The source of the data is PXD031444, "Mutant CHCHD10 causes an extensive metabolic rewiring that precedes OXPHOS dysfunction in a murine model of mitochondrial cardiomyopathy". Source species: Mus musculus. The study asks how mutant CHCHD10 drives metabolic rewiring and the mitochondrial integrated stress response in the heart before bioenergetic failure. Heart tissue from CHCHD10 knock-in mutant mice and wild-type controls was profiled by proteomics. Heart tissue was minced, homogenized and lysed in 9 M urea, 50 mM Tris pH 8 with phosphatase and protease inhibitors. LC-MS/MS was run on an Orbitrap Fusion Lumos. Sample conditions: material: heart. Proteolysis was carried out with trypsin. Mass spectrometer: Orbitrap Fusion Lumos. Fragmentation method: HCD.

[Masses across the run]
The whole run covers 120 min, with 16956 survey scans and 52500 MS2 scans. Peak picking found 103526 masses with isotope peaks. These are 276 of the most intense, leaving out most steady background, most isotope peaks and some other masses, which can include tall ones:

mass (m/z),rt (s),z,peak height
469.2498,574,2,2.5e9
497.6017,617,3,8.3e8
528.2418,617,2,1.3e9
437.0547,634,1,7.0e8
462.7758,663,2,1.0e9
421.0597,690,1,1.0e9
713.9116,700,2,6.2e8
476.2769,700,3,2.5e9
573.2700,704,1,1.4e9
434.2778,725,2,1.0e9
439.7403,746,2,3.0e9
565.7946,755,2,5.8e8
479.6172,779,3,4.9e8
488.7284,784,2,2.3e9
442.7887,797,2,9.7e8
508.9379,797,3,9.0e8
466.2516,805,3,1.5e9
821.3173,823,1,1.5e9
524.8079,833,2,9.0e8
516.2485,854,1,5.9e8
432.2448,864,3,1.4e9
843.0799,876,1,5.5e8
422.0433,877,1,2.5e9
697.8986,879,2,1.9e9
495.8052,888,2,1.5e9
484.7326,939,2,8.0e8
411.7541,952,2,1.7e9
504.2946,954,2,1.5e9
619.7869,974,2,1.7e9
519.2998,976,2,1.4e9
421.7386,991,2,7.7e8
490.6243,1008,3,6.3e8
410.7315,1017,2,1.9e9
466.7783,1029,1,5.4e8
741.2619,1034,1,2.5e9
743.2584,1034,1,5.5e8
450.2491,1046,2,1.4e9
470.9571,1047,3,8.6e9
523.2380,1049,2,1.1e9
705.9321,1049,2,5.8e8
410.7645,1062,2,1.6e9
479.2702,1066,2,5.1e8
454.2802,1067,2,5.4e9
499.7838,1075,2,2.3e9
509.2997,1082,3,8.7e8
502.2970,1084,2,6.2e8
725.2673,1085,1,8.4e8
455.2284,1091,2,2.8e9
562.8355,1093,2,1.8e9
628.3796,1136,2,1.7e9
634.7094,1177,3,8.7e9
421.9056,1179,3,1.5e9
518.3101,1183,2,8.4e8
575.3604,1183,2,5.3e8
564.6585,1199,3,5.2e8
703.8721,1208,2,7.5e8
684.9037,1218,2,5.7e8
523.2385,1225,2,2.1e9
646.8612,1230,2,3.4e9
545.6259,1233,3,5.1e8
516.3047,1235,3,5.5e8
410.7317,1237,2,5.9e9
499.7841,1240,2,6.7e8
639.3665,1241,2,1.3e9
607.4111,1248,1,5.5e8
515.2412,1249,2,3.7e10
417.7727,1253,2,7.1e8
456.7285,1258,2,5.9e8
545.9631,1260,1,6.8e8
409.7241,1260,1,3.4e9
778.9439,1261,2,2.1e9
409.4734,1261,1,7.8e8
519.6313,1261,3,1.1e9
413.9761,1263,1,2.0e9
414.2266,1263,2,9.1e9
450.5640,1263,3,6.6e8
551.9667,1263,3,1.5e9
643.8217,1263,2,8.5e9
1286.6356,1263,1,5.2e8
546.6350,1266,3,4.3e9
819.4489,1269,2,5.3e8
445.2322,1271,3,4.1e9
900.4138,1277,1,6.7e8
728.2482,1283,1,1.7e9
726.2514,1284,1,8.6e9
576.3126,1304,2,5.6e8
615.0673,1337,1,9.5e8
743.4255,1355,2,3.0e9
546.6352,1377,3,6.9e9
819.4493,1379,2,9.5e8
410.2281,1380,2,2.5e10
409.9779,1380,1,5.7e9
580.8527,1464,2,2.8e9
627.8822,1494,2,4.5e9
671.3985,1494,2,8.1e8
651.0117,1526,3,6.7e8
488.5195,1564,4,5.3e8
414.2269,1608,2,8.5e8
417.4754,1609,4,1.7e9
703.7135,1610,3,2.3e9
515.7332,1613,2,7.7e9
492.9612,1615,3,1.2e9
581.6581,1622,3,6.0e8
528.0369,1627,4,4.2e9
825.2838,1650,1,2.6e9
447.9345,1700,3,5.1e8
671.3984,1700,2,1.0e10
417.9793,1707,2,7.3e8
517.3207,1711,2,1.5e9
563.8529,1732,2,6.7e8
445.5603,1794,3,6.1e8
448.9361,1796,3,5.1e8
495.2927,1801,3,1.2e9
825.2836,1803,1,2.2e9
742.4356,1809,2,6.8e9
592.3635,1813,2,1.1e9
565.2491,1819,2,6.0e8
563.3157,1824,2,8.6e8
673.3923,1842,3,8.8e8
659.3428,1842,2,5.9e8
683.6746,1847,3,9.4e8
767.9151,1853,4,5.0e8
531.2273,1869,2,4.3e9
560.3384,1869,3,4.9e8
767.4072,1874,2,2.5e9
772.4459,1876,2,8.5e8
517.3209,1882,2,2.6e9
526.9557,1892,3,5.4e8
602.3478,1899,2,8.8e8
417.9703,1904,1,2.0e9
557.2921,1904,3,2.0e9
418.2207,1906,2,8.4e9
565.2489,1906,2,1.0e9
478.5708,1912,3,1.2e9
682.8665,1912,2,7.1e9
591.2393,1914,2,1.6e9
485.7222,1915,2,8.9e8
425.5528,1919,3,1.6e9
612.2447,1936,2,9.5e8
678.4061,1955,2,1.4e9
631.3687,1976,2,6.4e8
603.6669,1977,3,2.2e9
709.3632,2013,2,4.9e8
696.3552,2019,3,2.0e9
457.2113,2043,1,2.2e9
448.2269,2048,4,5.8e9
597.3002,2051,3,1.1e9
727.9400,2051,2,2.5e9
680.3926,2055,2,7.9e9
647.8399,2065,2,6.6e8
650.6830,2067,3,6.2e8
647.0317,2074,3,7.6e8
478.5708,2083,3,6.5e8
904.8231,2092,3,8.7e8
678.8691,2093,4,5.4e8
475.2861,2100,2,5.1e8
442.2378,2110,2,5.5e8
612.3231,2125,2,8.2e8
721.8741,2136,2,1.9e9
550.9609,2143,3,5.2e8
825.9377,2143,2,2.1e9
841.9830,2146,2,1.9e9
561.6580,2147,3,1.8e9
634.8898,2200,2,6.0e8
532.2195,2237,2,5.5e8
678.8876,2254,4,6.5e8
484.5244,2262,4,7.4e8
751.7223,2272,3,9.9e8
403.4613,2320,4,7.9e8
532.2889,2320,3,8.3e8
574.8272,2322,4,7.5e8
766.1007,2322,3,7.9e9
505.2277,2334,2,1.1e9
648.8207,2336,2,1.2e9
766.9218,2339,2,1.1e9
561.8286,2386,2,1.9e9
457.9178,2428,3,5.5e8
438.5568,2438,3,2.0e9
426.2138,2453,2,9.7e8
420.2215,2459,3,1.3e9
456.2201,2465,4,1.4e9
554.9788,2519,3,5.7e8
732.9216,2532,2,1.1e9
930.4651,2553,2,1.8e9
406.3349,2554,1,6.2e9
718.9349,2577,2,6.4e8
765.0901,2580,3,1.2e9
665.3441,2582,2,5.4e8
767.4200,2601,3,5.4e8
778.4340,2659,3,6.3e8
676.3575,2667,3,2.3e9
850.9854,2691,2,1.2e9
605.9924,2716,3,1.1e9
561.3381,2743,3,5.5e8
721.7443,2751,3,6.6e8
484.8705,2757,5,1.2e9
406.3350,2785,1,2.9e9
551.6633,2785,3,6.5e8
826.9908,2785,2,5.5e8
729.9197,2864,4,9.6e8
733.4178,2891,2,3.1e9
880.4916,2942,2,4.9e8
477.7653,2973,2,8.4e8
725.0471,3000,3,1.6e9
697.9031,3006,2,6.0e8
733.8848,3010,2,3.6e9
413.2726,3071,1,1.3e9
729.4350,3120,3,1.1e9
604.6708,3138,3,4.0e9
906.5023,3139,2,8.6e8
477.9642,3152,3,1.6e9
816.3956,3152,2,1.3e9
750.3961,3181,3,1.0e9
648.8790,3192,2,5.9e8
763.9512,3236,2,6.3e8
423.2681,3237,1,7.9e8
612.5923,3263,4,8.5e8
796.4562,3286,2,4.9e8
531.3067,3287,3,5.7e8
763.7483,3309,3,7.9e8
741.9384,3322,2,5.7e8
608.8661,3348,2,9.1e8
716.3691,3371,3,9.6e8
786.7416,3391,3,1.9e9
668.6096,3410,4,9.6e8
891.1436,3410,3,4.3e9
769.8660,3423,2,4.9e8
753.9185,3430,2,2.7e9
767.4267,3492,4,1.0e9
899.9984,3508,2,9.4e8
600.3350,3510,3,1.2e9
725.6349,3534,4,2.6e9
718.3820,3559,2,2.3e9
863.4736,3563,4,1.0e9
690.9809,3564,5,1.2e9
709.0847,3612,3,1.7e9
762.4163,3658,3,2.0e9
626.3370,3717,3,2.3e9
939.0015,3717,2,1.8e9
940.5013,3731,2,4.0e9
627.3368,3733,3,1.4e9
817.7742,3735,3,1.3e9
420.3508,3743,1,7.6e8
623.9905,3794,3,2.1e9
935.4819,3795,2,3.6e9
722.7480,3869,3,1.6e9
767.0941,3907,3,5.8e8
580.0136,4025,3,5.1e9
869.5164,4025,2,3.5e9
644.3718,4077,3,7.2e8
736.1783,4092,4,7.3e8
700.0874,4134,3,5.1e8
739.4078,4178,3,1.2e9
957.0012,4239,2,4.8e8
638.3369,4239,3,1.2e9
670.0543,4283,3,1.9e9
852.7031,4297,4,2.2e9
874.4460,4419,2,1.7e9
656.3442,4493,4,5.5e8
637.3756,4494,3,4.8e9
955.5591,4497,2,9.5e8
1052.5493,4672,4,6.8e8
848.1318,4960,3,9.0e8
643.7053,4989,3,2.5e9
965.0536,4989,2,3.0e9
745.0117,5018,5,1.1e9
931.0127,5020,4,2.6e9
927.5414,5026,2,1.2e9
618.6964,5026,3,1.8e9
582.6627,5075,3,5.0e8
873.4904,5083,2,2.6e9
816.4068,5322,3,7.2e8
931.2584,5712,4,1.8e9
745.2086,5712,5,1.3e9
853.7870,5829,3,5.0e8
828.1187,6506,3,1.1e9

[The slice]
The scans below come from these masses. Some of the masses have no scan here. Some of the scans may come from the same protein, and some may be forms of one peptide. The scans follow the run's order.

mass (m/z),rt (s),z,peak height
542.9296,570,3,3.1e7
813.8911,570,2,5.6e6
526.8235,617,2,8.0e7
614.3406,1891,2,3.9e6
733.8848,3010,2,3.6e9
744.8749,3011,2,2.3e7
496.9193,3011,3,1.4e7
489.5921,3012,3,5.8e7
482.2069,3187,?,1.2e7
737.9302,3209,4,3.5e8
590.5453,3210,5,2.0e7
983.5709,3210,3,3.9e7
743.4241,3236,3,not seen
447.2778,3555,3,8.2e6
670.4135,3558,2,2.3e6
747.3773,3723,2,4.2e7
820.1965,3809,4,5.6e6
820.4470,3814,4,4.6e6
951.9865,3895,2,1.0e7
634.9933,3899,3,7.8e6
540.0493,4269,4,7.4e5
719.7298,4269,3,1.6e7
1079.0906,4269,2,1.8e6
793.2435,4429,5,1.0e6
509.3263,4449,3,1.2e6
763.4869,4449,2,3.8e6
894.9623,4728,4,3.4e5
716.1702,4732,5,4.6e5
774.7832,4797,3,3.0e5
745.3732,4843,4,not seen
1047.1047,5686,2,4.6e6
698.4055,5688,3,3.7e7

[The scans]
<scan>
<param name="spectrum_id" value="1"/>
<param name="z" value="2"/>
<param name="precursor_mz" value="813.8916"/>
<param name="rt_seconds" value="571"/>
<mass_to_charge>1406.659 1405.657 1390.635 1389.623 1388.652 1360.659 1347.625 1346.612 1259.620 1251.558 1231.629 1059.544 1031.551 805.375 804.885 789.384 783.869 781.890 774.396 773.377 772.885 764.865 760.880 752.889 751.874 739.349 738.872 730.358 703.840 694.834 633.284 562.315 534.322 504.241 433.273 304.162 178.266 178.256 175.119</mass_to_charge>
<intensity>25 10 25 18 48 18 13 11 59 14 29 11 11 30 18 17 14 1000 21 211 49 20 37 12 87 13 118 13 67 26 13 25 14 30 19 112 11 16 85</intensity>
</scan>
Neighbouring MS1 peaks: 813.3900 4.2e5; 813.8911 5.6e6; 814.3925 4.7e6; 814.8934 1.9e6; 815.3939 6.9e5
Peak annotations:
| m/z | ion |
|---|---|
| 175.119 | y1 |
| 304.162 | y2 |
| 504.241 | y4 |
| 633.284 | y5 |
| 789.384 | y6 |
| 433.273 | b1 |
| 562.315 | b2 |
| 774.396 | b4-CH4SO |
| 1059.544 | b6-CH4SO |
| 1259.620 | b8-CH4SO |
| 1388.652 | b9-CH4SO |
| 534.322 | a2 |
| 781.890 | p-CH4SO^2 |
| 804.885 | p-H2O^2 |
| 805.375 | p-NH3^2 |
Likeliest peptide: (tmtpro)-QEM(ox)EREAEER 99%

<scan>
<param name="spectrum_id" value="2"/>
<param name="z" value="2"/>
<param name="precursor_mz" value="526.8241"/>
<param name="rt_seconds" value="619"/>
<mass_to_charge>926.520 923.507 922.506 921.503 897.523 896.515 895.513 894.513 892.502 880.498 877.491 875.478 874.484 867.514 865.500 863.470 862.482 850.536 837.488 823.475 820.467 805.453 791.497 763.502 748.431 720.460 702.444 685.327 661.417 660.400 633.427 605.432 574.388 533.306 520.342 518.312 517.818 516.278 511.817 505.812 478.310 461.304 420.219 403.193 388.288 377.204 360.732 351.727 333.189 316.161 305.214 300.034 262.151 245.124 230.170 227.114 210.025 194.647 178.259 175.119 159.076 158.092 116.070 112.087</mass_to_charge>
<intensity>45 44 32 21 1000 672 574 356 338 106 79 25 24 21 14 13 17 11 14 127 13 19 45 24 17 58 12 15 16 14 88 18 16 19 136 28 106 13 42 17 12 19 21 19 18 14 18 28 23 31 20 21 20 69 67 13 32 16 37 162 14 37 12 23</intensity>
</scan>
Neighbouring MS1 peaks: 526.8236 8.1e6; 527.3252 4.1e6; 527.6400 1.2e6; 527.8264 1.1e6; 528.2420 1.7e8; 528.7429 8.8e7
Peak annotations:
| m/z | ion |
|---|---|
| 175.119 | y1 |
| 262.151 | y2 |
| 333.189 | y3 |
| 420.219 | y4 |
| 533.306 | y5 |
| 520.342 | b2 |
| 633.427 | b3 |
| 720.460 | b4 |
| 360.732 | b4^2 |
| 791.497 | b5 |
| 158.092 | y1-NH3 |
| 245.124 | y2-NH3 |
| 316.161 | y3-NH3 |
| 403.193 | y4-NH3 |
| 516.278 | y5-NH3 |
| 702.444 | b4-H2O |
| 351.727 | b4-H2O^2 |
| 605.432 | a3 |
| 763.502 | a5 |
| 517.818 | p-H2O^2 |
| 518.312 | p-NH3^2 |
| 112.087 | Imm-R-NH3 |
| 305.214 | whole tag |
Likeliest peptide: SK(tmtpro)ISASR 98%

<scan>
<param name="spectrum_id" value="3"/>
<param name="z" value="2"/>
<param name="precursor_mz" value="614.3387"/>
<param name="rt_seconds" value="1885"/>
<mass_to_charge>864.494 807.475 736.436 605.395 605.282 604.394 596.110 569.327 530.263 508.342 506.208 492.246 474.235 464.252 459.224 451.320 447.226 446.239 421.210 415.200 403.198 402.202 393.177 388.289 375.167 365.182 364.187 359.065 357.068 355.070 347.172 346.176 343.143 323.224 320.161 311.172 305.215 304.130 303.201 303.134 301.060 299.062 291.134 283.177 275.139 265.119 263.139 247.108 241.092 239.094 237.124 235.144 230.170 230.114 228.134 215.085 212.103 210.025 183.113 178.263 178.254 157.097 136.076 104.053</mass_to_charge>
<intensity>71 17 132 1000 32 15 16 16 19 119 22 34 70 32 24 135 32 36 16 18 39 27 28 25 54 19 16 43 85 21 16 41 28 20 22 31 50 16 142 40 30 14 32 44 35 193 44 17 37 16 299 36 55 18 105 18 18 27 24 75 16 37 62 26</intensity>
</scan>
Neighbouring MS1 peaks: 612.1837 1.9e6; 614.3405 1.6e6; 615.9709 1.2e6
Peak annotations:
| m/z | ion |
|---|---|
| 451.320 | y1 |
| 508.342 | y2 |
| 605.395 | y3 |
| 736.436 | y4 |
| 807.475 | y5 |
| 864.494 | y6 |
| 265.119 | b2 |
| 364.187 | b3 |
| 421.210 | b4 |
| 492.246 | b5 |
| 247.108 | b2-H2O |
| 346.176 | b3-H2O |
| 403.198 | b4-H2O |
| 474.235 | b5-H2O |
| 605.282 | b6-H2O |
| 237.124 | a2 |
| 464.252 | a5 |
| 157.097 | internal VG |
| 228.134 | internal VGA |
| 235.144 | internal YV-CO |
| 263.139 | internal YV |
| 320.161 | internal YVG |
| 104.053 | Imm-M |
| 136.076 | Imm-Y |
| 305.215 | whole tag |
Likeliest peptide: TYVGAMPGK(tmtpro) 99%

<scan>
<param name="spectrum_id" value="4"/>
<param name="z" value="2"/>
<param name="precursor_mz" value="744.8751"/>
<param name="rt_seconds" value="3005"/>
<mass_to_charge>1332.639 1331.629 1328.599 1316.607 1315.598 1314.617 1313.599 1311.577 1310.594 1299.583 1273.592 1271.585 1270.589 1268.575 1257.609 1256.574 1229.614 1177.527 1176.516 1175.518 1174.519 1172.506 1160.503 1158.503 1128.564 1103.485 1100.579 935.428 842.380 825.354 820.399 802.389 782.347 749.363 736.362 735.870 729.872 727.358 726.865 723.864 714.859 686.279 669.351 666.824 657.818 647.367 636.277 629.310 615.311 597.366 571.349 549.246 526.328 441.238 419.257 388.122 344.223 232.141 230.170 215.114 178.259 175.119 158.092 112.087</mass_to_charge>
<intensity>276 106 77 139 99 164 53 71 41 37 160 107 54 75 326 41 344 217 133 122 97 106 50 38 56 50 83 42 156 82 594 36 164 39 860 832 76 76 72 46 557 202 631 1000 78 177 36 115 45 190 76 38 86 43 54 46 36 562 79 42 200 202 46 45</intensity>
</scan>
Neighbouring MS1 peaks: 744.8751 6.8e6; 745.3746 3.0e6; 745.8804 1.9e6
Peak annotations:
| m/z | ion |
|---|---|
| 175.119 | y1 |
| 232.141 | y2 |
| 549.246 | y5 |
| 636.277 | y6 |
| 749.363 | y7 |
| 820.399 | y8 |
| 419.257 | b1 |
| 669.351 | b3 |
| 1128.564 | b8 |
| 1257.609 | b9 |
| 158.092 | y1-NH3 |
| 215.114 | y2-NH3 |
| 802.389 | y8-H2O |
| 1229.614 | a9 |
| 735.870 | p-H2O^2 |
| 736.362 | p-NH3^2 |
| 112.087 | Imm-R-NH3 |
Likeliest peptide: (tmtpro)-NIDALSGMEGR plus a sodium ion in place of a proton (+21.982 Da), site not determined 90%

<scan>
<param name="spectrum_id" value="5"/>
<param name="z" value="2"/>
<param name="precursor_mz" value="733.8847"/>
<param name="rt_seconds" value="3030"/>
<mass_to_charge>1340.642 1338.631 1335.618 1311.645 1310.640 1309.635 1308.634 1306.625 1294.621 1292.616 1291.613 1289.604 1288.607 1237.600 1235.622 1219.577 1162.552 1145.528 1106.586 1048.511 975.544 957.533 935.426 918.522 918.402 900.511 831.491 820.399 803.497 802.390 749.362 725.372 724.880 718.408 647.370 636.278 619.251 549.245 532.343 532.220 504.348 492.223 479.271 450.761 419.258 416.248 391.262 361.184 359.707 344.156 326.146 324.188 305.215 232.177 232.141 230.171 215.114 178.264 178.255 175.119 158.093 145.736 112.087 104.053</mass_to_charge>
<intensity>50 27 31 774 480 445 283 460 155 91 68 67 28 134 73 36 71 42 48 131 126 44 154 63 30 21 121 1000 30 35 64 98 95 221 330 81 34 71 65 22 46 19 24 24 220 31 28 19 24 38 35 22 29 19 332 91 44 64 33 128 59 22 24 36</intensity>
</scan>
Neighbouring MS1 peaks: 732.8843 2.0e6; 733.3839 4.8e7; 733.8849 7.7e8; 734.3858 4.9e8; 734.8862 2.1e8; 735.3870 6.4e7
Relative to scan 4, this peptide measures about 21.98 Da lighter. The peaks in common include scan 4's b1, y1, y2, y5, y6, y7 and y8. Shifted by that mass: scan 4's b3 to 647.370, b8 to 1106.586, b9 to 1235.622.
Peak annotations:
| m/z | ion |
|---|---|
| 175.119 | y1 |
| 232.141 | y2 |
| 361.184 | y3 |
| 492.223 | y4 |
| 549.245 | y5 |
| 636.278 | y6 |
| 749.362 | y7 |
| 820.399 | y8 |
| 935.426 | y9 |
| 1048.511 | y10 |
| 419.258 | b1 |
| 532.343 | b2 |
| 647.370 | b3 |
| 718.408 | b4 |
| 831.491 | b5 |
| 918.522 | b6 |
| 975.544 | b7 |
| 1106.586 | b8 |
| 1235.622 | b9 |
| 158.093 | y1-NH3 |
| 215.114 | y2-NH3 |
| 344.156 | y3-NH3 |
| 532.220 | y5-NH3 |
| 619.251 | y6-NH3 |
| 802.390 | y8-H2O |
| 918.402 | y9-NH3 |
| 900.511 | b6-H2O |
| 957.533 | b7-H2O |
| 391.262 | a1 |
| 504.348 | a2 |
| 803.497 | a5 |
| 724.880 | p-H2O^2 |
| 725.372 | p-NH3^2 |
| 104.053 | Imm-M |
| 112.087 | Imm-R-NH3 |
| 305.215 | whole tag |
Likeliest peptide: (tmtpro)-NIDALSGMEGR 99%

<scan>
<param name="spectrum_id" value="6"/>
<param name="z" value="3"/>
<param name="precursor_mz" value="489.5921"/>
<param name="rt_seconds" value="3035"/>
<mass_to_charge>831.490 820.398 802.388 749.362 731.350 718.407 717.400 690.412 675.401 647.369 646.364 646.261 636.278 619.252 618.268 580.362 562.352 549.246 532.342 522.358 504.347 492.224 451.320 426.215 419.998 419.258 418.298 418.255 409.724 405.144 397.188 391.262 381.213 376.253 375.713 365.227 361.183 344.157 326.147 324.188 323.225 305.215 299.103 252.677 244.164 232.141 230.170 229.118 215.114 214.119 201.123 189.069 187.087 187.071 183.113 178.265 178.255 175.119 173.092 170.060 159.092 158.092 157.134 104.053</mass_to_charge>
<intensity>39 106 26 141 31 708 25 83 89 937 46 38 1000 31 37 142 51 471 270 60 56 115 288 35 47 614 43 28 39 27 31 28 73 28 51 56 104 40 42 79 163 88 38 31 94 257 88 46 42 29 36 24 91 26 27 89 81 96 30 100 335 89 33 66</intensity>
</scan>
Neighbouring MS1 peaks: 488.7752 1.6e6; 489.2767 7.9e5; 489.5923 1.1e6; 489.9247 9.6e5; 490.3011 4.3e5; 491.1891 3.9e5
Same neutral mass as scan 5, in a different charge state and at about the same time. Recurring here: scan 5's y1, y2, y3, y4, y5, y6, y7 and y8.
Peak annotations:
| m/z | ion |
|---|---|
| 175.119 | y1 |
| 232.141 | y2 |
| 361.183 | y3 |
| 492.224 | y4 |
| 549.246 | y5 |
| 636.278 | y6 |
| 749.362 | y7 |
| 820.398 | y8 |
| 419.258 | b1 |
| 532.342 | b2 |
| 647.369 | b3 |
| 718.407 | b4 |
| 831.490 | b5 |
| 158.092 | y1-NH3 |
| 215.114 | y2-NH3 |
| 344.157 | y3-NH3 |
| 618.268 | y6-H2O |
| 619.252 | y6-NH3 |
| 731.350 | y7-H2O |
| 802.388 | y8-H2O |
| 391.262 | a1 |
| 504.347 | a2 |
| 690.412 | a4 |
| 183.113 | internal LS-H2O |
| 187.071 | internal DA |
| 189.069 | internal GM |
| 201.123 | internal LS |
| 229.118 | internal ID |
| 405.144 | internal SGME |
| 104.053 | Imm-M |
| 305.215 | whole tag |
Likeliest peptide: (tmtpro)-NIDALSGMEGR 99%

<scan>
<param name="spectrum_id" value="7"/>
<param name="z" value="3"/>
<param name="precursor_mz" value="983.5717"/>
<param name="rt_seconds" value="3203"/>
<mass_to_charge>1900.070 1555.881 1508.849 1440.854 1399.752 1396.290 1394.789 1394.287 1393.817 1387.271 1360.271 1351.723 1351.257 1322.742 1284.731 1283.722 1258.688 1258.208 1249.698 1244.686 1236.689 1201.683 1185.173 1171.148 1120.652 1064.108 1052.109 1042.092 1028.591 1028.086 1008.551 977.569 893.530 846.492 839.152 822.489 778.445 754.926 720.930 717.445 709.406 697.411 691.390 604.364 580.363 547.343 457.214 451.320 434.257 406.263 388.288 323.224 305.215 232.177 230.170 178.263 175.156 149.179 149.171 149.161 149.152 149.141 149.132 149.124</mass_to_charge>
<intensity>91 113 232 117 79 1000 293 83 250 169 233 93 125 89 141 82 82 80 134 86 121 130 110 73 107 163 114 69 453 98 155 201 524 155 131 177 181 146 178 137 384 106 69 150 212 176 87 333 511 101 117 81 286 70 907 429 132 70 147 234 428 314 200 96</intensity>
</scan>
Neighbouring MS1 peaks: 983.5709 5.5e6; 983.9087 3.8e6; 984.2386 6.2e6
Peak annotations:
| m/z | ion |
|---|---|
| 451.320 | y1 |
| 580.363 | y2 |
| 709.406 | y3 |
| 822.489 | y4 |
| 893.530 | y5 |
| 1008.551 | y6 |
| 1440.854 | y7 |
| 720.930 | y7^2 |
| 1555.881 | y8 |
| 778.445 | y8^2 |
| 1052.109 | y10^2 |
| 1201.683 | y13^2 |
| 839.152 | y14^3 |
| 434.257 | b1 |
| 547.343 | b2 |
| 604.364 | b3 |
| 717.445 | b4 |
| 846.492 | b5 |
| 1393.817 | b7 |
| 697.411 | b7^2 |
| 1508.849 | b8 |
| 754.926 | b8^2 |
| 1028.591 | b10^2 |
| 1064.108 | b11^2 |
| 1120.652 | b12^2 |
| 1185.173 | b13^2 |
| 1249.698 | b14^2 |
| 691.390 | y3-H2O |
| 406.263 | a1 |
| 977.569 | p-H2O^3 |
| 305.215 | whole tag |
Likeliest peptide: (tmtpro)-ELGLEK(tmtpro)DDK(tmtpro)DAIEEK(tmtpro) 99%

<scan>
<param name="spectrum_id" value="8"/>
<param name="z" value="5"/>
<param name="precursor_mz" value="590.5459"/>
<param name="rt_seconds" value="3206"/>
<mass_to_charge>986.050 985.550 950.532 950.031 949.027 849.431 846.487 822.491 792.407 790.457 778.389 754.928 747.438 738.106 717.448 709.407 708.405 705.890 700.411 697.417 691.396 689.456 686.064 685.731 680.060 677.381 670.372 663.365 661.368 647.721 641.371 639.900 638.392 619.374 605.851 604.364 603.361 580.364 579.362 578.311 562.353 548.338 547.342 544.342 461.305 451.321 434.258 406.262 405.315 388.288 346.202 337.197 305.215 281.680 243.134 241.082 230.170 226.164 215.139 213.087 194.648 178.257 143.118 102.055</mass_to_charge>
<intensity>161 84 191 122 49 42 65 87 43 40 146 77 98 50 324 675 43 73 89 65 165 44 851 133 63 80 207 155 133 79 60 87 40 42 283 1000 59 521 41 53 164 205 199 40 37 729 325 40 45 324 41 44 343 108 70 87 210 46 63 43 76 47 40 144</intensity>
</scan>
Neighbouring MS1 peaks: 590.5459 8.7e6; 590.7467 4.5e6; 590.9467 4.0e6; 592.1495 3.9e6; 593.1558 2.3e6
The same neutral mass as scan 7, at another charge and at about the same time. Shared peaks include scan 7's b4, b5, b7^2, b8^2, y1, y2, y3 and y4.
Peak annotations:
| m/z | ion |
|---|---|
| 451.321 | y1 |
| 226.164 | y1^2 |
| 580.364 | y2 |
| 709.407 | y3 |
| 822.491 | y4 |
| 434.258 | b1 |
| 547.342 | b2 |
| 604.364 | b3 |
| 717.448 | b4 |
| 846.487 | b5 |
| 639.900 | b6^2 |
| 697.417 | b7^2 |
| 754.928 | b8^2 |
| 647.721 | b9^3 |
| 686.064 | b10^3 |
| 747.438 | b12^3 |
| 790.457 | b13^3 |
| 562.353 | y2-H2O |
| 281.680 | y2-H2O^2 |
| 691.396 | y3-H2O |
| 346.202 | y3-H2O^2 |
| 406.262 | a1 |
| 689.456 | a4 |
| 215.139 | internal LE-CO |
| 243.134 | internal LE |
| 548.338 | internal K(tmtpro)D |
| 619.374 | internal K(tmtpro)DA |
| 663.365 | internal K(tmtpro)DD |
| 677.381 | internal EK(tmtpro)D |
| 778.389 | internal DDK(tmtpro)D |
| 792.407 | internal EK(tmtpro)DD |
| 102.055 | Imm-E |
| 305.215 | whole tag |
Likeliest peptide: (tmtpro)-ELGLEK(tmtpro)DDK(tmtpro)DAIEEK(tmtpro) 99%

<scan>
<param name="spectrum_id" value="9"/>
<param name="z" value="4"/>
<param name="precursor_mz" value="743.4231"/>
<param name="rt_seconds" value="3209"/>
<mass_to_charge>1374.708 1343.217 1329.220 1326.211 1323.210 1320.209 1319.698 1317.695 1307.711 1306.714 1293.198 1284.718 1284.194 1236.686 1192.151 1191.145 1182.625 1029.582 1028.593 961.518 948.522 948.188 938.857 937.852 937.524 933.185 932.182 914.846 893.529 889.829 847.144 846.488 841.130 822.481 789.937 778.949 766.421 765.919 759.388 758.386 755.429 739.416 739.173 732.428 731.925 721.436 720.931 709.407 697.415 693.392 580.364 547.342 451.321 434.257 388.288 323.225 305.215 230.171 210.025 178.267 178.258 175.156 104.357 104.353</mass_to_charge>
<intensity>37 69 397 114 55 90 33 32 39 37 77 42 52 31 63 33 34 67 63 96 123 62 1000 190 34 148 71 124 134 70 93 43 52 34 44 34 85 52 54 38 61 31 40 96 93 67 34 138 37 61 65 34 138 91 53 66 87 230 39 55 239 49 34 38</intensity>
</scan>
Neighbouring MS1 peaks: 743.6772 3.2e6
Compared with scan 7, this peptide measures about 21.97 Da heavier. Shared peaks include scan 7's b2, b5, b7^2, y1, y2, y3, y5 and y7^2. Shifted by that mass, divided by the ion's charge: that scan's b8^2 to 765.919.
Peak annotations:
| m/z | ion |
|---|---|
| 451.321 | y1 |
| 580.364 | y2 |
| 709.407 | y3 |
| 893.529 | y5 |
| 720.931 | y7^2 |
| 434.257 | b1 |
| 547.342 | b2 |
| 846.488 | b5 |
| 697.415 | b7^2 |
| 765.919 | b8^2 |
| 693.392 | b10^3 |
| 739.173 | p-NH3^4 |
| 305.215 | whole tag |
| 766.421 | b8^2+i |
Likeliest peptide: (tmtpro)-ELGLEK(tmtpro)DDK(tmtpro)DAIEEK(tmtpro) and a sodium ion in place of a proton (+21.982 Da), position not fixed by the fragments 90%

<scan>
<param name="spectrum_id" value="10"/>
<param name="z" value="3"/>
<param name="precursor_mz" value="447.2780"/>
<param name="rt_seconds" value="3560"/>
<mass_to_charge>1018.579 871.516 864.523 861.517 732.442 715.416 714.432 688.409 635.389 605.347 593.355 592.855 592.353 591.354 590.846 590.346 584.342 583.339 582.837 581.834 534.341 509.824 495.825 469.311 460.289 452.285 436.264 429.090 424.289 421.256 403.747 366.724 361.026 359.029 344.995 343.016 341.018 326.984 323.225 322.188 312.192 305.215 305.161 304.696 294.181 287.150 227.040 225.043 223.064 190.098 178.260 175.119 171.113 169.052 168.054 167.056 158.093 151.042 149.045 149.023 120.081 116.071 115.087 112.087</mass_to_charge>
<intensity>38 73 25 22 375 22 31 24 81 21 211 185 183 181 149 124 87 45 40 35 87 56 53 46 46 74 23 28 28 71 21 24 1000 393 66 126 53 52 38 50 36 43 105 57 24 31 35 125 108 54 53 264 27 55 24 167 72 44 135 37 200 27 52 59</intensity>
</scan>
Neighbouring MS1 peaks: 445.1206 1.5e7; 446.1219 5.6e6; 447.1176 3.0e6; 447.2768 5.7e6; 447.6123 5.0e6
Peak annotations:
| m/z | ion |
|---|---|
| 175.119 | y1 |
| 322.188 | y2 |
| 421.256 | y3 |
| 534.341 | y4 |
| 635.389 | y5 |
| 732.442 | y6 |
| 366.724 | y6^2 |
| 452.285 | b1 |
| 304.696 | b2^2 |
| 403.747 | b4^2 |
| 460.289 | b5^2 |
| 509.824 | b6^2 |
| 158.093 | y1-NH3 |
| 305.161 | y2-NH3 |
| 714.432 | y6-H2O |
| 715.416 | y6-NH3 |
| 871.516 | y7-NH3 |
| 436.264 | y7-NH3^2 |
| 591.354 | b2-NH3 |
| 688.409 | b3-NH3 |
| 424.289 | a1 |
| 294.181 | internal PTL-H2O |
| 312.192 | internal PTL |
| 112.087 | Imm-R-NH3 |
| 120.081 | Imm-F |
| 305.215 | whole tag |
Likeliest peptide: (tmtpro)-FRPTLVFR 99%

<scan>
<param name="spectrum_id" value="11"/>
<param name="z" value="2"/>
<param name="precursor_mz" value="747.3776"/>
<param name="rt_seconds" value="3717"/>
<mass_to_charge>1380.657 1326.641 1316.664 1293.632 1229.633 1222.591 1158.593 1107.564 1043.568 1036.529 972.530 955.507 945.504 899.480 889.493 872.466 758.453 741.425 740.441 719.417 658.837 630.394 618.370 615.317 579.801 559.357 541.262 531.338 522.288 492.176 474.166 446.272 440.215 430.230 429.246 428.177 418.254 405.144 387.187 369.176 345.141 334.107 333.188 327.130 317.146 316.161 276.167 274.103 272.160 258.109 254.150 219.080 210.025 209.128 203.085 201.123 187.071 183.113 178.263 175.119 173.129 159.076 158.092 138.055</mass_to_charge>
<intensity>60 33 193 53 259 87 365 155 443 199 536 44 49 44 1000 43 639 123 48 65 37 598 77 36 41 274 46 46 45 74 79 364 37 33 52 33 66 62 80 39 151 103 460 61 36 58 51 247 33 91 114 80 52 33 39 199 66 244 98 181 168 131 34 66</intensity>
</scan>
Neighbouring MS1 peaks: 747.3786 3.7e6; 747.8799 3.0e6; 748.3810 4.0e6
Peak annotations:
| m/z | ion |
|---|---|
| 175.119 | y1 |
| 276.167 | y2 |
| 333.188 | y3 |
| 446.272 | y4 |
| 559.357 | y5 |
| 630.394 | y6 |
| 758.453 | y7 |
| 889.493 | y8 |
| 1036.529 | y9 |
| 1107.564 | y10 |
| 1222.591 | y11 |
| 1293.632 | y12 |
| 1380.657 | y13 |
| 201.123 | b2 |
| 272.160 | b3 |
| 387.187 | b4 |
| 158.092 | y1-NH3 |
| 316.161 | y3-NH3 |
| 429.246 | y4-NH3 |
| 740.441 | y7-H2O |
| 741.425 | y7-NH3 |
| 872.466 | y8-NH3 |
| 972.530 | y9-CH4SO |
| 1043.568 | y10-CH4SO |
| 1158.593 | y11-CH4SO |
| 1229.633 | y12-CH4SO |
| 1316.664 | y13-CH4SO |
| 183.113 | b2-H2O |
| 254.150 | b3-H2O |
| 369.176 | b4-H2O |
| 440.215 | b5-H2O |
| 541.262 | b6-CH4SO |
| 173.129 | a2 |
| 159.076 | internal SA |
| 187.071 | internal AD |
| 219.080 | internal AM(ox) |
| 258.109 | internal ADA |
| 274.103 | internal SAD |
| 334.107 | internal DAM(ox) |
| 345.141 | internal SADA |
| 405.144 | internal ADAM(ox) |
Likeliest peptide: ISADAM(ox)MQALLGTR 99%

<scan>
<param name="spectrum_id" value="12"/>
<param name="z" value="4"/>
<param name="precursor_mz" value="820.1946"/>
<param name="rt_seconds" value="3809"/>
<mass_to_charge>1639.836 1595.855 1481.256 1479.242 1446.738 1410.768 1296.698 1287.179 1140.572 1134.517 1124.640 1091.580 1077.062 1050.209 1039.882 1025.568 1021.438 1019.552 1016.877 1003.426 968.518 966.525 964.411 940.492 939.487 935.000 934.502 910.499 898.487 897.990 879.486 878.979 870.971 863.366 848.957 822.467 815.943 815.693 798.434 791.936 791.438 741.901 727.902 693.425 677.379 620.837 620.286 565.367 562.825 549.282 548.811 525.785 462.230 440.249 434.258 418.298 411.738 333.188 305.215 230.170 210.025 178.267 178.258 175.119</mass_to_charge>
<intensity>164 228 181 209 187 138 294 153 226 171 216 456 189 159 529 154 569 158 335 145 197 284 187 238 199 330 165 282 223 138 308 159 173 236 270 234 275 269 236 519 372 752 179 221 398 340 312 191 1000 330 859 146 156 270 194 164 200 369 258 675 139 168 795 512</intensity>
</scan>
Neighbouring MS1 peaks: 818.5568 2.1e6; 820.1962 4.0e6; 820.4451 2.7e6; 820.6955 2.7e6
Peak annotations:
| m/z | ion |
|---|---|
| 175.119 | y1 |
| 333.188 | y3 |
| 462.230 | y4 |
| 1025.568 | y6 |
| 1124.640 | y7 |
| 562.825 | y7^2 |
| 1296.698 | y9 |
| 897.990 | y14^2 |
| 434.258 | b1 |
| 549.282 | b2 |
| 548.811 | b4^2 |
| 620.837 | b6^2 |
| 677.379 | b7^2 |
| 741.901 | b8^2 |
| 791.438 | b9^2 |
| 934.502 | b12^2 |
| 1019.552 | b14^2 |
| 1077.062 | b15^2 |
| 815.693 | p-NH3^4 |
| 305.215 | whole tag |
| 791.936 | b9^2+i |
| 815.943 | p-NH3^4+i |
| 898.487 | y14^2+i |
| 935.000 | b12^2+i |
Likeliest peptide: (tmtpro)-EDK(tmtpro)DGSLEVTGQLGDVMK(tmtpro)ESAR with an M+1 precursor 85%; or (tmtpro)-EDK(tmtpro)DGSLEVTGQ(deam)LGDVMK(tmtpro)ESAR 10%
The 1 Da shift has two readings: isotope or deamidation.

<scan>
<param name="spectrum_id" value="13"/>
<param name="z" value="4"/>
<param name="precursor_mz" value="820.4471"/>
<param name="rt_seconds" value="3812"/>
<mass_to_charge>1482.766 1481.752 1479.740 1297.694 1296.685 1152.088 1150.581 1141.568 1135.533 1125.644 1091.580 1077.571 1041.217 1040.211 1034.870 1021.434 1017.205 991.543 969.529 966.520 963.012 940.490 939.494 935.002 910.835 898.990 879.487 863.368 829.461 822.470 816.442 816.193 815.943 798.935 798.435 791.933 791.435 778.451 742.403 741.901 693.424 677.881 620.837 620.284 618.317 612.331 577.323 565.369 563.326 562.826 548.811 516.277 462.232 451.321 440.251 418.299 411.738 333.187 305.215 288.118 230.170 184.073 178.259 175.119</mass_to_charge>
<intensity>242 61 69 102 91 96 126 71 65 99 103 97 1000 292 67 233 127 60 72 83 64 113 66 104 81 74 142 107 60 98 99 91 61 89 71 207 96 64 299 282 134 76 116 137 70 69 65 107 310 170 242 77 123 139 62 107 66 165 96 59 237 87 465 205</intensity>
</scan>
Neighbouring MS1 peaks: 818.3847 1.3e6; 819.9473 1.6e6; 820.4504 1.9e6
Peak annotations:
| m/z | ion |
|---|---|
| 175.119 | y1 |
| 333.187 | y3 |
| 462.232 | y4 |
| 562.826 | y7^2 |
| 1296.685 | y9 |
| 548.811 | b4^2 |
| 577.323 | b5^2 |
| 620.837 | b6^2 |
| 741.901 | b8^2 |
| 791.435 | b9^2 |
| 612.331 | b6-NH3^2 |
| 288.118 | internal ESA |
| 778.451 | internal DVMK(tmtpro) |
| 305.215 | whole tag |
| 563.326 | y7^2+i |
| 742.403 | b8^2+i |
| 791.933 | b9^2+i |
| 1297.694 | y9+i |
Likeliest peptide: (tmtpro)-EDK(tmtpro)DGSLEVTGQLGDVMK(tmtpro)ESAR with an M+2 precursor 65%; or (tmtpro)-EDK(tmtpro)DGSLEVTGQ(deam)LGDVMK(tmtpro)ESAR with an M+1 precursor 20%
The 1 Da shift has two readings: isotope or deamidation.

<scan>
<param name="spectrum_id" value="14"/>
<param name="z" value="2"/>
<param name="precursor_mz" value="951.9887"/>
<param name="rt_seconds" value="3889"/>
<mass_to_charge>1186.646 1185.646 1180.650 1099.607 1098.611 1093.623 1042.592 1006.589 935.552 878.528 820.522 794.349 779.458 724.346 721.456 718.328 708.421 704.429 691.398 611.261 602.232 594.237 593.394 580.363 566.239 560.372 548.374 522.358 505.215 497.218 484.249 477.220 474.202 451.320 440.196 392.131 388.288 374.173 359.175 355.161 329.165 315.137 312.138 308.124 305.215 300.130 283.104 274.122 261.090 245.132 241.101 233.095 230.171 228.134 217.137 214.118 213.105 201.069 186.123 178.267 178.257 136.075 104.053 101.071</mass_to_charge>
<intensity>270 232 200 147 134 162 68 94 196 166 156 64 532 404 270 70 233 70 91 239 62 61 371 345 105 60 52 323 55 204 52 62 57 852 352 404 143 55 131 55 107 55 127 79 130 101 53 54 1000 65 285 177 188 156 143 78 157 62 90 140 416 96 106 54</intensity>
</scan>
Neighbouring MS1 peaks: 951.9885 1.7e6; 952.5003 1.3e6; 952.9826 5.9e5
Peak annotations:
| m/z | ion |
|---|---|
| 451.320 | y1 |
| 580.363 | y2 |
| 708.421 | y3 |
| 779.458 | y4 |
| 878.528 | y5 |
| 1098.611 | y7 |
| 1185.646 | y8 |
| 261.090 | b2 |
| 392.131 | b3 |
| 505.215 | b4 |
| 718.328 | b6 |
| 691.398 | y3-NH3 |
| 602.232 | b5-NH3 |
| 233.095 | a2 |
| 477.220 | a4 |
| 308.124 | internal SGY |
| 359.175 | internal MIN |
| 374.173 | internal EMI |
| 101.071 | Imm-Q |
| 104.053 | Imm-M |
| 136.075 | Imm-Y |
| 305.215 | whole tag |
| 1099.607 | y7+i |
| 1186.646 | y8+i |
Likeliest peptide: MEMINVSGYVAQEK(tmtpro) 99%

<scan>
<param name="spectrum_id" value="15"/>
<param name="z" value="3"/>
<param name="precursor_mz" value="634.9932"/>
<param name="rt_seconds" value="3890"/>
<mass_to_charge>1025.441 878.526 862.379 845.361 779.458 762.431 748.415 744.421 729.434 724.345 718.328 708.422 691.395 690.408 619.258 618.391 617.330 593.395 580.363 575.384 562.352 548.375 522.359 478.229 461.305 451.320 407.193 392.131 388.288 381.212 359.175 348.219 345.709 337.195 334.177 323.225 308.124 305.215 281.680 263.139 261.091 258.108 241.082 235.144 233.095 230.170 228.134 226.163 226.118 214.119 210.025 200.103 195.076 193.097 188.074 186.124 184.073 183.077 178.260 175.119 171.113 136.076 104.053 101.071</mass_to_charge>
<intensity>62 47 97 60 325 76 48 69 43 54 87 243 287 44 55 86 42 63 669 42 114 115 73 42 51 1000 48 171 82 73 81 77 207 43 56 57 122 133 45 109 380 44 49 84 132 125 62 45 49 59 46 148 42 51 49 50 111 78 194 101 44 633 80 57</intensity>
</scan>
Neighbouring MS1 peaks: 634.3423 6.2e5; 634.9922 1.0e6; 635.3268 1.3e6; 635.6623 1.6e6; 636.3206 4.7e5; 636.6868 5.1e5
The same neutral mass as scan 14, at another charge and at about the same time. The peaks in common include that scan's b2, b3, b6, y1, y2, y3, y4 and y5.
Peak annotations:
| m/z | ion |
|---|---|
| 451.320 | y1 |
| 226.163 | y1^2 |
| 580.363 | y2 |
| 708.422 | y3 |
| 779.458 | y4 |
| 878.526 | y5 |
| 261.091 | b2 |
| 392.131 | b3 |
| 619.258 | b5 |
| 718.328 | b6 |
| 862.379 | b8 |
| 1025.441 | b9 |
| 562.352 | y2-H2O |
| 281.680 | y2-H2O^2 |
| 690.408 | y3-H2O |
| 691.395 | y3-NH3 |
| 345.709 | y3-H2O^2 |
| 762.431 | y4-NH3 |
| 845.361 | b8-NH3 |
| 233.095 | a2 |
| 171.113 | internal VA |
| 186.124 | internal NV-CO |
| 200.103 | internal AQ |
| 214.119 | internal NV |
| 228.134 | internal IN |
| 235.144 | internal YV-CO |
| 258.108 | internal QE |
| 263.139 | internal YV |
| 308.124 | internal SGY |
| 334.177 | internal YVA |
| 359.175 | internal MIN |
| 407.193 | internal VSGY |
| 101.071 | Imm-Q |
| 104.053 | Imm-M |
| 136.076 | Imm-Y |
| 305.215 | whole tag |
Likeliest peptide: MEMINVSGYVAQEK(tmtpro) 99%

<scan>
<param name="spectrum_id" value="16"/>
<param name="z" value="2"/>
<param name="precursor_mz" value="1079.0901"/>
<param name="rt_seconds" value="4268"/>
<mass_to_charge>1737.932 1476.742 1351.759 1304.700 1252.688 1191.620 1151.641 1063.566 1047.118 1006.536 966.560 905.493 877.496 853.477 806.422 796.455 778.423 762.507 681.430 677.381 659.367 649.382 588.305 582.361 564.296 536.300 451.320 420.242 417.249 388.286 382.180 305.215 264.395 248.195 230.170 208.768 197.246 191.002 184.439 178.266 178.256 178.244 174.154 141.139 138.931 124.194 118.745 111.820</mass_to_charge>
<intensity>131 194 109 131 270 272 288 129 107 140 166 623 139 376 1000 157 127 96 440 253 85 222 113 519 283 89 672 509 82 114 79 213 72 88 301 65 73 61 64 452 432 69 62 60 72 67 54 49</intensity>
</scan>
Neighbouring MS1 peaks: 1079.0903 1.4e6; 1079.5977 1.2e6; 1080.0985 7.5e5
Peak annotations:
| m/z | ion |
|---|---|
| 451.320 | y1 |
| 582.361 | y2 |
| 681.430 | y3 |
| 796.455 | y4 |
| 853.477 | y5 |
| 966.560 | y6 |
| 1151.641 | y8 |
| 1252.688 | y9 |
| 1351.759 | y10 |
| 1737.932 | y14 |
| 420.242 | b1 |
| 564.296 | b3 |
| 677.381 | b4 |
| 806.422 | b5 |
| 905.493 | b6 |
| 1006.536 | b7 |
| 1063.566 | b8 |
| 1191.620 | b9 |
| 1304.700 | b10 |
| 1476.742 | b12 |
| 659.367 | b4-H2O |
| 536.300 | a3 |
| 649.382 | a4 |
| 778.423 | a5 |
| 877.496 | a6 |
| 305.215 | whole tag |
Likeliest peptide: (tmtpro)-DGSLEVTGQLGDVMK(tmtpro) 99%

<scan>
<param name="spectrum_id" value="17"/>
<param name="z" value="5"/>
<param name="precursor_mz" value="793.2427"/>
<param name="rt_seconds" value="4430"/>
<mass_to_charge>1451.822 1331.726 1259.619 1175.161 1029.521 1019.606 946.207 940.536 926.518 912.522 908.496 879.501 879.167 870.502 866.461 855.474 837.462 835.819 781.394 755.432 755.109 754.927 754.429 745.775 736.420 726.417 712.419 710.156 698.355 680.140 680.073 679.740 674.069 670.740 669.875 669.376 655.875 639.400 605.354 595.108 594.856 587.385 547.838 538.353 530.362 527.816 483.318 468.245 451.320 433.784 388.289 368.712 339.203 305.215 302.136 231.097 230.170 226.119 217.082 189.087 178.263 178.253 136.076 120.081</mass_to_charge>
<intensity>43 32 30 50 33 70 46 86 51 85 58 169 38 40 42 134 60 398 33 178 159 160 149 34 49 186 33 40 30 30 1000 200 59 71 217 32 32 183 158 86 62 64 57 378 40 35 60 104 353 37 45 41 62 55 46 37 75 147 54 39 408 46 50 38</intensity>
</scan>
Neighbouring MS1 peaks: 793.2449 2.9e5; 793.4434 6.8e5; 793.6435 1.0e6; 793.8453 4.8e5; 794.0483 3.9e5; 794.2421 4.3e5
Peak annotations:
| m/z | ion |
|---|---|
| 451.320 | y1 |
| 538.353 | y2 |
| 639.400 | y3 |
| 754.429 | y4 |
| 855.474 | y5 |
| 926.518 | y6 |
| 433.784 | b2^2 |
| 483.318 | b3^2 |
| 547.838 | b4^2 |
| 605.354 | b5^2 |
| 669.875 | b6^2 |
| 1451.822 | b7 |
| 726.417 | b7^2 |
| 754.927 | b8^2 |
| 1019.606 | b10^2 |
| 680.073 | b10^3 |
| 712.419 | b11^3 |
| 755.109 | b12^3 |
| 835.819 | b14^3 |
| 879.501 | b15^3 |
| 912.522 | b16^3 |
| 946.207 | b17^3 |
| 736.420 | y4-H2O |
| 368.712 | y4-H2O^2 |
| 837.462 | y5-H2O |
| 908.496 | y6-H2O |
| 189.087 | internal TS |
| 217.082 | internal TD |
| 226.119 | internal PQ |
| 231.097 | internal TE |
| 302.136 | internal TEA |
| 339.203 | internal PQL |
| 468.245 | internal PQLE |
| 530.362 | internal PK(tmtpro) |
| 587.385 | internal GPK(tmtpro) |
| 698.355 | internal PQLEMV |
| 305.215 | whole tag |
| 755.432 | b8^2+i |
Likeliest peptide: (tmtpro)-K(tmtpro)EVEDELGPK(tmtpro)PQLEMVTEAATDTSK(tmtpro) 99%

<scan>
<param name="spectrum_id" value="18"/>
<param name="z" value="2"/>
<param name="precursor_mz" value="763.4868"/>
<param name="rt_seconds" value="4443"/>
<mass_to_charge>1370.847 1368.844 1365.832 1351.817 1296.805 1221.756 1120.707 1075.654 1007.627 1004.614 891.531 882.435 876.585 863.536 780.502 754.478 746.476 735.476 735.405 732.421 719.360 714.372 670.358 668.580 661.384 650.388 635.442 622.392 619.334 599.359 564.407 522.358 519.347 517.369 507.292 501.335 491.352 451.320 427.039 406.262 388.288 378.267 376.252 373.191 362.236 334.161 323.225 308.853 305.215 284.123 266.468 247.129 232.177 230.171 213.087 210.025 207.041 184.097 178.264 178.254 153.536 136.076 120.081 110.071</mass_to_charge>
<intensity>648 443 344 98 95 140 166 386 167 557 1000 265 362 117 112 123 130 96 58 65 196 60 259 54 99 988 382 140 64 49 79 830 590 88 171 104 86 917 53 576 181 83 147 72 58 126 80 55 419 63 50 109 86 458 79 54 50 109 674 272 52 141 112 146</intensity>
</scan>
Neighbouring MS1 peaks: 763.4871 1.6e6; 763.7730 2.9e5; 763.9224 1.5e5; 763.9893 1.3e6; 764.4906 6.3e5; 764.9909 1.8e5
Peak annotations:
| m/z | ion |
|---|---|
| 451.320 | y1 |
| 522.358 | y2 |
| 635.442 | y3 |
| 876.585 | y5 |
| 1007.627 | y6 |
| 1120.707 | y7 |
| 406.262 | b1 |
| 519.347 | b2 |
| 650.388 | b3 |
| 891.531 | b5 |
| 1004.614 | b6 |
| 1075.654 | b7 |
| 746.476 | y4-NH3 |
| 501.335 | b2-H2O |
| 378.267 | a1 |
| 491.352 | a2 |
| 622.392 | a3 |
| 863.536 | a5 |
| 754.478 | p-H2O^2 |
| 373.191 | internal MLQ |
| 305.215 | whole tag |
Likeliest peptide: (tmtpro)-TLMLQIAK(tmtpro) 99%

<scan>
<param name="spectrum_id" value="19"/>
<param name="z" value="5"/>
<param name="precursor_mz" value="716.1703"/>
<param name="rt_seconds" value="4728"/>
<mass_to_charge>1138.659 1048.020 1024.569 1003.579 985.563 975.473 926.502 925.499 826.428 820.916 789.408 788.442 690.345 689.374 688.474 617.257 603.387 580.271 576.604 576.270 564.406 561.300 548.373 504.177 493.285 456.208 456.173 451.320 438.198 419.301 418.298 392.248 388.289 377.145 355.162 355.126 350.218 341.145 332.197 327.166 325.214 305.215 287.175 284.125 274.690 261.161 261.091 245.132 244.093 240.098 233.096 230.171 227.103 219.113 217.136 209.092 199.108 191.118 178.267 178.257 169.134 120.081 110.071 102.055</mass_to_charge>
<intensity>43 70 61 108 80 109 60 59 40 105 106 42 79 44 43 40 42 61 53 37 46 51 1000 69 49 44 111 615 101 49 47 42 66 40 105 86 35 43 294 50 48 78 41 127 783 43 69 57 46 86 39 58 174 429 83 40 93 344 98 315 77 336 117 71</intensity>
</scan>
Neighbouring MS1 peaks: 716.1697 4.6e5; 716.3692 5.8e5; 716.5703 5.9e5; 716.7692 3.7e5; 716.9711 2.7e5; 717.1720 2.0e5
Peak annotations:
| m/z | ion |
|---|---|
| 451.320 | y1 |
| 548.373 | y2 |
| 274.690 | y2^2 |
| 325.214 | y3^2 |
| 1003.579 | y7 |
| 219.113 | b2 |
| 332.197 | b3 |
| 985.563 | y7-H2O |
| 493.285 | y7-H2O^2 |
| 191.118 | a2 |
| 199.108 | internal TP |
| 209.092 | internal PE-H2O |
| 217.136 | internal LM-CO |
| 227.103 | internal PE |
| 233.096 | internal ME-CO |
| 244.093 | internal QD |
| 245.132 | internal LM |
| 261.091 | internal ME |
| 261.161 | internal FL |
| 284.125 | internal PEG |
| 327.166 | internal GATP |
| 341.145 | internal QDP |
| 350.218 | internal LHV |
| 355.162 | internal PEGA |
| 377.145 | internal NDF |
| 456.173 | internal DPEN |
| 456.208 | internal PEGAT |
| 504.177 | internal MEQD |
| 102.055 | Imm-E |
| 110.071 | Imm-H |
| 120.081 | Imm-F |
| 305.215 | whole tag |
Likeliest peptide: AFLMEQDPENDFLVTSHIHLHVPEGATPK(tmtpro) 60%

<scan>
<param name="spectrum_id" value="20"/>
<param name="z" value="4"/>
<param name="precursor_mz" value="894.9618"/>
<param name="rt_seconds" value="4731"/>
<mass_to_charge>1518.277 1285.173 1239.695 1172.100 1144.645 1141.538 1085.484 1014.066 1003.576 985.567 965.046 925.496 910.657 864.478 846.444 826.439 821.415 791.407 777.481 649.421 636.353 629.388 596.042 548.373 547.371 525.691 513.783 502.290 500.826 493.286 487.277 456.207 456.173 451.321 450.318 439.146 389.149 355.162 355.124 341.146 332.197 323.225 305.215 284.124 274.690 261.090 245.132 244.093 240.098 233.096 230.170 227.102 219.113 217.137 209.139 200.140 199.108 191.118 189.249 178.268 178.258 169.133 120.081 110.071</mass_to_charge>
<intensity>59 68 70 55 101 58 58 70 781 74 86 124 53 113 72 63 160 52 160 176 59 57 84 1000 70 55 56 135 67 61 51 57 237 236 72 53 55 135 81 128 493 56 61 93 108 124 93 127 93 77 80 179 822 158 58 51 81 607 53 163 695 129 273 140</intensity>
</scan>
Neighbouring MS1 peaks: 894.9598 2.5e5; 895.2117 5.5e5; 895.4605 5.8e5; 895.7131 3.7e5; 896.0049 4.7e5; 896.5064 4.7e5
Peak annotations:
| m/z | ion |
|---|---|
| 451.321 | y1 |
| 548.373 | y2 |
| 274.690 | y2^2 |
| 649.421 | y3 |
| 777.481 | y5 |
| 1003.576 | y7 |
| 502.290 | y7^2 |
| 1239.695 | y9 |
| 1014.066 | y16^2 |
| 219.113 | b2 |
| 332.197 | b3 |
| 985.567 | y7-H2O |
| 493.286 | y7-H2O^2 |
| 191.118 | a2 |
| 199.108 | internal TP |
| 217.137 | internal LM-CO |
| 227.102 | internal PE |
| 233.096 | internal ME-CO |
| 244.093 | internal QD |
| 245.132 | internal LM |
| 261.090 | internal ME |
| 284.124 | internal PEG |
| 341.146 | internal QDP |
| 355.162 | internal PEGA |
| 389.149 | internal MEQ |
| 456.173 | internal DPEN |
| 456.207 | internal PEGAT |
| 487.277 | internal HLHV |
| 110.071 | Imm-H |
| 120.081 | Imm-F |
| 305.215 | whole tag |
Likeliest peptide: AFLMEQDPENDFLVTSHIHLHVPEGATPK(tmtpro) 90%

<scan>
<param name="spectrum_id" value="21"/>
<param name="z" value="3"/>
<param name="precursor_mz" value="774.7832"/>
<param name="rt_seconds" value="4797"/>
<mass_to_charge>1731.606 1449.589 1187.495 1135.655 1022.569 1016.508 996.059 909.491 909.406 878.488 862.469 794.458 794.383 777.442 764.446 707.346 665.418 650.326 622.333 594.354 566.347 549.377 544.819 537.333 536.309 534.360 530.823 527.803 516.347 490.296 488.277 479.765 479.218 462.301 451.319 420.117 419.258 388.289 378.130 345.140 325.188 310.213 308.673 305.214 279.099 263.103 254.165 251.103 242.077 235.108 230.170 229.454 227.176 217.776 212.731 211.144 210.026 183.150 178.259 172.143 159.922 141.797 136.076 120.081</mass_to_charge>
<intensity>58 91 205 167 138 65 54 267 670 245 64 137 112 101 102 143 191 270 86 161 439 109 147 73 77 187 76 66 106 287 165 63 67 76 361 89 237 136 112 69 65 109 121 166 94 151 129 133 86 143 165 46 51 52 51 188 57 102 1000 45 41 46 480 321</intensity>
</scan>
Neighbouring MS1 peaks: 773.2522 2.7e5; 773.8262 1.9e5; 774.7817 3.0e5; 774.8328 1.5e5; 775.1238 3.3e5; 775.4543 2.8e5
Peak annotations:
| m/z | ion |
|---|---|
| 451.319 | y1 |
| 566.347 | y2 |
| 665.418 | y3 |
| 794.458 | y4 |
| 909.491 | y5 |
| 1022.569 | y6 |
| 1135.655 | y7 |
| 534.360 | b2 |
| 764.446 | b4 |
| 878.488 | b5 |
| 488.277 | b6^2 |
| 544.819 | b7^2 |
| 594.354 | b8^2 |
| 777.442 | y4-NH3 |
| 516.347 | b2-H2O |
| 479.765 | b6-NH3^2 |
| 536.309 | b7-NH3^2 |
| 310.213 | internal PLV |
| 325.188 | internal NPL |
| 345.140 | internal TEN |
| 305.214 | whole tag |
Likeliest peptide: TK(tmtpro)TENPLVLIDEVDK(tmtpro) 99%

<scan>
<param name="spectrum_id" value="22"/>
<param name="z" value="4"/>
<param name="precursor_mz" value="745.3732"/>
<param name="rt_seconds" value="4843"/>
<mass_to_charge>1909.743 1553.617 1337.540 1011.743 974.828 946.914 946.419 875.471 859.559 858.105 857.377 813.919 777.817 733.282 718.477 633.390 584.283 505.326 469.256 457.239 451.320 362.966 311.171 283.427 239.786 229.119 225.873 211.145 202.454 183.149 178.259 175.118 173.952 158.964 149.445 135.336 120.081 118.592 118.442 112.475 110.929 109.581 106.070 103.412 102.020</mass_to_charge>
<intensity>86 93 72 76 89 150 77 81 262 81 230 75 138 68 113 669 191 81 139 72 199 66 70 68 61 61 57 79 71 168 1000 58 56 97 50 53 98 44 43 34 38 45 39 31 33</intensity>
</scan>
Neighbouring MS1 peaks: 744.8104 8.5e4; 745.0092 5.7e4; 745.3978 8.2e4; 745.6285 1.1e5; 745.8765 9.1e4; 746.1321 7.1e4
Peak annotations:
| m/z | ion |
|---|---|
| 175.118 | y1 |
| 469.256 | y3 |
| 584.283 | y4 |
| 857.377 | y7 |
| 1337.540 | y12 |
| 1553.617 | y14 |
| 946.419 | y17^2 |
| 505.326 | b2 |
| 633.390 | b4 |
| 859.559 | b6 |
| 120.081 | Imm-F |
| 946.914 | y17^2+i |
Likeliest peptide: (tmtpro)-TVAGIIVEPIQSEGGDNHASDDFFR 90%

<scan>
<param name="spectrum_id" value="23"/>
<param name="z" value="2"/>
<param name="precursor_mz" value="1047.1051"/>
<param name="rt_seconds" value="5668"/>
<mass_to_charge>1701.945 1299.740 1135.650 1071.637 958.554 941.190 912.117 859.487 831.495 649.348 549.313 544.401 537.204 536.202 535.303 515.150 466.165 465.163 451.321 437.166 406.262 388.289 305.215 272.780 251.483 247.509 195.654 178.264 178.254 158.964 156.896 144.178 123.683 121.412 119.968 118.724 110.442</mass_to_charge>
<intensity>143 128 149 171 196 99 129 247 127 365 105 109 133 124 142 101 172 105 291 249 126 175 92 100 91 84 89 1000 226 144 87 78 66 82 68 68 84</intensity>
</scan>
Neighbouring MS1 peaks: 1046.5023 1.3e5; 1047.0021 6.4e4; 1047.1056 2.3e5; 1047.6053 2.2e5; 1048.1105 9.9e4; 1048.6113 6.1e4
Compared with scan 21, this peptide measures about 229.13 Da lighter. The peaks in common include that scan's y1 and y7. Moved by the same mass: scan 21's b4 to 535.303 (b2 here), b5 to 649.348 (b3 here).
Peak annotations:
| m/z | ion |
|---|---|
| 451.321 | y1 |
| 1135.650 | y7 |
| 406.262 | b1 |
| 535.303 | b2 |
| 649.348 | b3 |
| 859.487 | b5 |
| 958.554 | b6 |
| 1071.637 | b7 |
| 1299.740 | b9 |
| 549.313 | y2-NH3 |
| 831.495 | a5 |
| 305.215 | whole tag |
Likeliest peptide: (tmtpro)-TENPLVLIDEVDK(tmtpro) 99%

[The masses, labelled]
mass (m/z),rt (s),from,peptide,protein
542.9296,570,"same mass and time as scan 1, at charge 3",(tmtpro)-QEM(ox)EREAEER,Tnni3
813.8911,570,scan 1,(tmtpro)-QEM(ox)EREAEER,Tnni3
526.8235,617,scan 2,SK(tmtpro)ISASR,Tnni3
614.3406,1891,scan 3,TYVGAMPGK(tmtpro),Lonp1
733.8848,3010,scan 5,(tmtpro)-NIDALSGMEGR,Tnni3
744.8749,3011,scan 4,(tmtpro)-NIDALSGMEGR with a sodium ion in place of a proton (+21.982 Da) (unlocalised),Tnni3
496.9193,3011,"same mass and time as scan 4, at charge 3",(tmtpro)-NIDALSGMEGR with a sodium ion in place of a proton (+21.982 Da) (unlocalised),Tnni3
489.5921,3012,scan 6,(tmtpro)-NIDALSGMEGR,Tnni3
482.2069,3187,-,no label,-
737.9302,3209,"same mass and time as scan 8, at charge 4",(tmtpro)-ELGLEK(tmtpro)DDK(tmtpro)DAIEEK(tmtpro),Lonp1
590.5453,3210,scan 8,(tmtpro)-ELGLEK(tmtpro)DDK(tmtpro)DAIEEK(tmtpro),Lonp1
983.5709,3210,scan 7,(tmtpro)-ELGLEK(tmtpro)DDK(tmtpro)DAIEEK(tmtpro),Lonp1
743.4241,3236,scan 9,(tmtpro)-ELGLEK(tmtpro)DDK(tmtpro)DAIEEK(tmtpro) with a sodium ion in place of a proton (+21.982 Da) (unlocalised),Lonp1
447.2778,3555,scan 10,(tmtpro)-FRPTLVFR,Abat
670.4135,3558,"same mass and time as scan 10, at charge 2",(tmtpro)-FRPTLVFR,Abat
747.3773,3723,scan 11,ISADAM(ox)MQALLGTR,Tnni3
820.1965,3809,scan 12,(tmtpro)-EDK(tmtpro)DGSLEVTGQLGDVMK(tmtpro)ESAR with an M+1 precursor,Lonp1
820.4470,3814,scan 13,(tmtpro)-EDK(tmtpro)DGSLEVTGQLGDVMK(tmtpro)ESAR with an M+2 precursor (uncertain),Lonp1
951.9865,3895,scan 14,MEMINVSGYVAQEK(tmtpro),Lonp1
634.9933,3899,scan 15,MEMINVSGYVAQEK(tmtpro),Lonp1
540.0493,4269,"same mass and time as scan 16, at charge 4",(tmtpro)-DGSLEVTGQLGDVMK(tmtpro),Lonp1
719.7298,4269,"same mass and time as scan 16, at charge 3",(tmtpro)-DGSLEVTGQLGDVMK(tmtpro),Lonp1
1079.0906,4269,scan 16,(tmtpro)-DGSLEVTGQLGDVMK(tmtpro),Lonp1
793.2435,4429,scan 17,(tmtpro)-K(tmtpro)EVEDELGPK(tmtpro)PQLEMVTEAATDTSK(tmtpro),Lonp1
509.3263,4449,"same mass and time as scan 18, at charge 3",(tmtpro)-TLMLQIAK(tmtpro),Tnni3
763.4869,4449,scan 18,(tmtpro)-TLMLQIAK(tmtpro),Tnni3
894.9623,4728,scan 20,AFLMEQDPENDFLVTSHIHLHVPEGATPK(tmtpro),Lonp1
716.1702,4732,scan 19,AFLMEQDPENDFLVTSHIHLHVPEGATPK(tmtpro) (uncertain),"Lonp1, if the peptide is right"
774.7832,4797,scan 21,TK(tmtpro)TENPLVLIDEVDK(tmtpro),Lonp1
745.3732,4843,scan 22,(tmtpro)-TVAGIIVEPIQSEGGDNHASDDFFR,Abat
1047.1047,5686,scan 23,(tmtpro)-TENPLVLIDEVDK(tmtpro),Lonp1
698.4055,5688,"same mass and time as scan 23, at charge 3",(tmtpro)-TENPLVLIDEVDK(tmtpro),Lonp1

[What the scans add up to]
- Scans 1, 2, 4, 5, 6, 11 and 18: 5 peptides of Troponin I, cardiac muscle (Tnni3, P48787). These scans cover residues 40-46, 52-69, 150-163 and 195-205 of its 211 residues.
- Scans 3, 7, 8, 9, 12, 13, 14, 15, 16, 17, 20, 21 and 23: 9 peptides of Lon protease homolog, mitochondrial (Lonp1, Q8CGK3). These scans cover residues 233-257, 395-409, 553-561, 569-583, 642-655, 783-804 and 812-840 of its 949 residues. Scan 19 may belong here too.
- Scans 10 and 22: 2 peptides of 4-aminobutyrate aminotransferase, mitochondrial (Abat, P61922). These scans cover residues 286-310 and 474-481 of its 500 residues.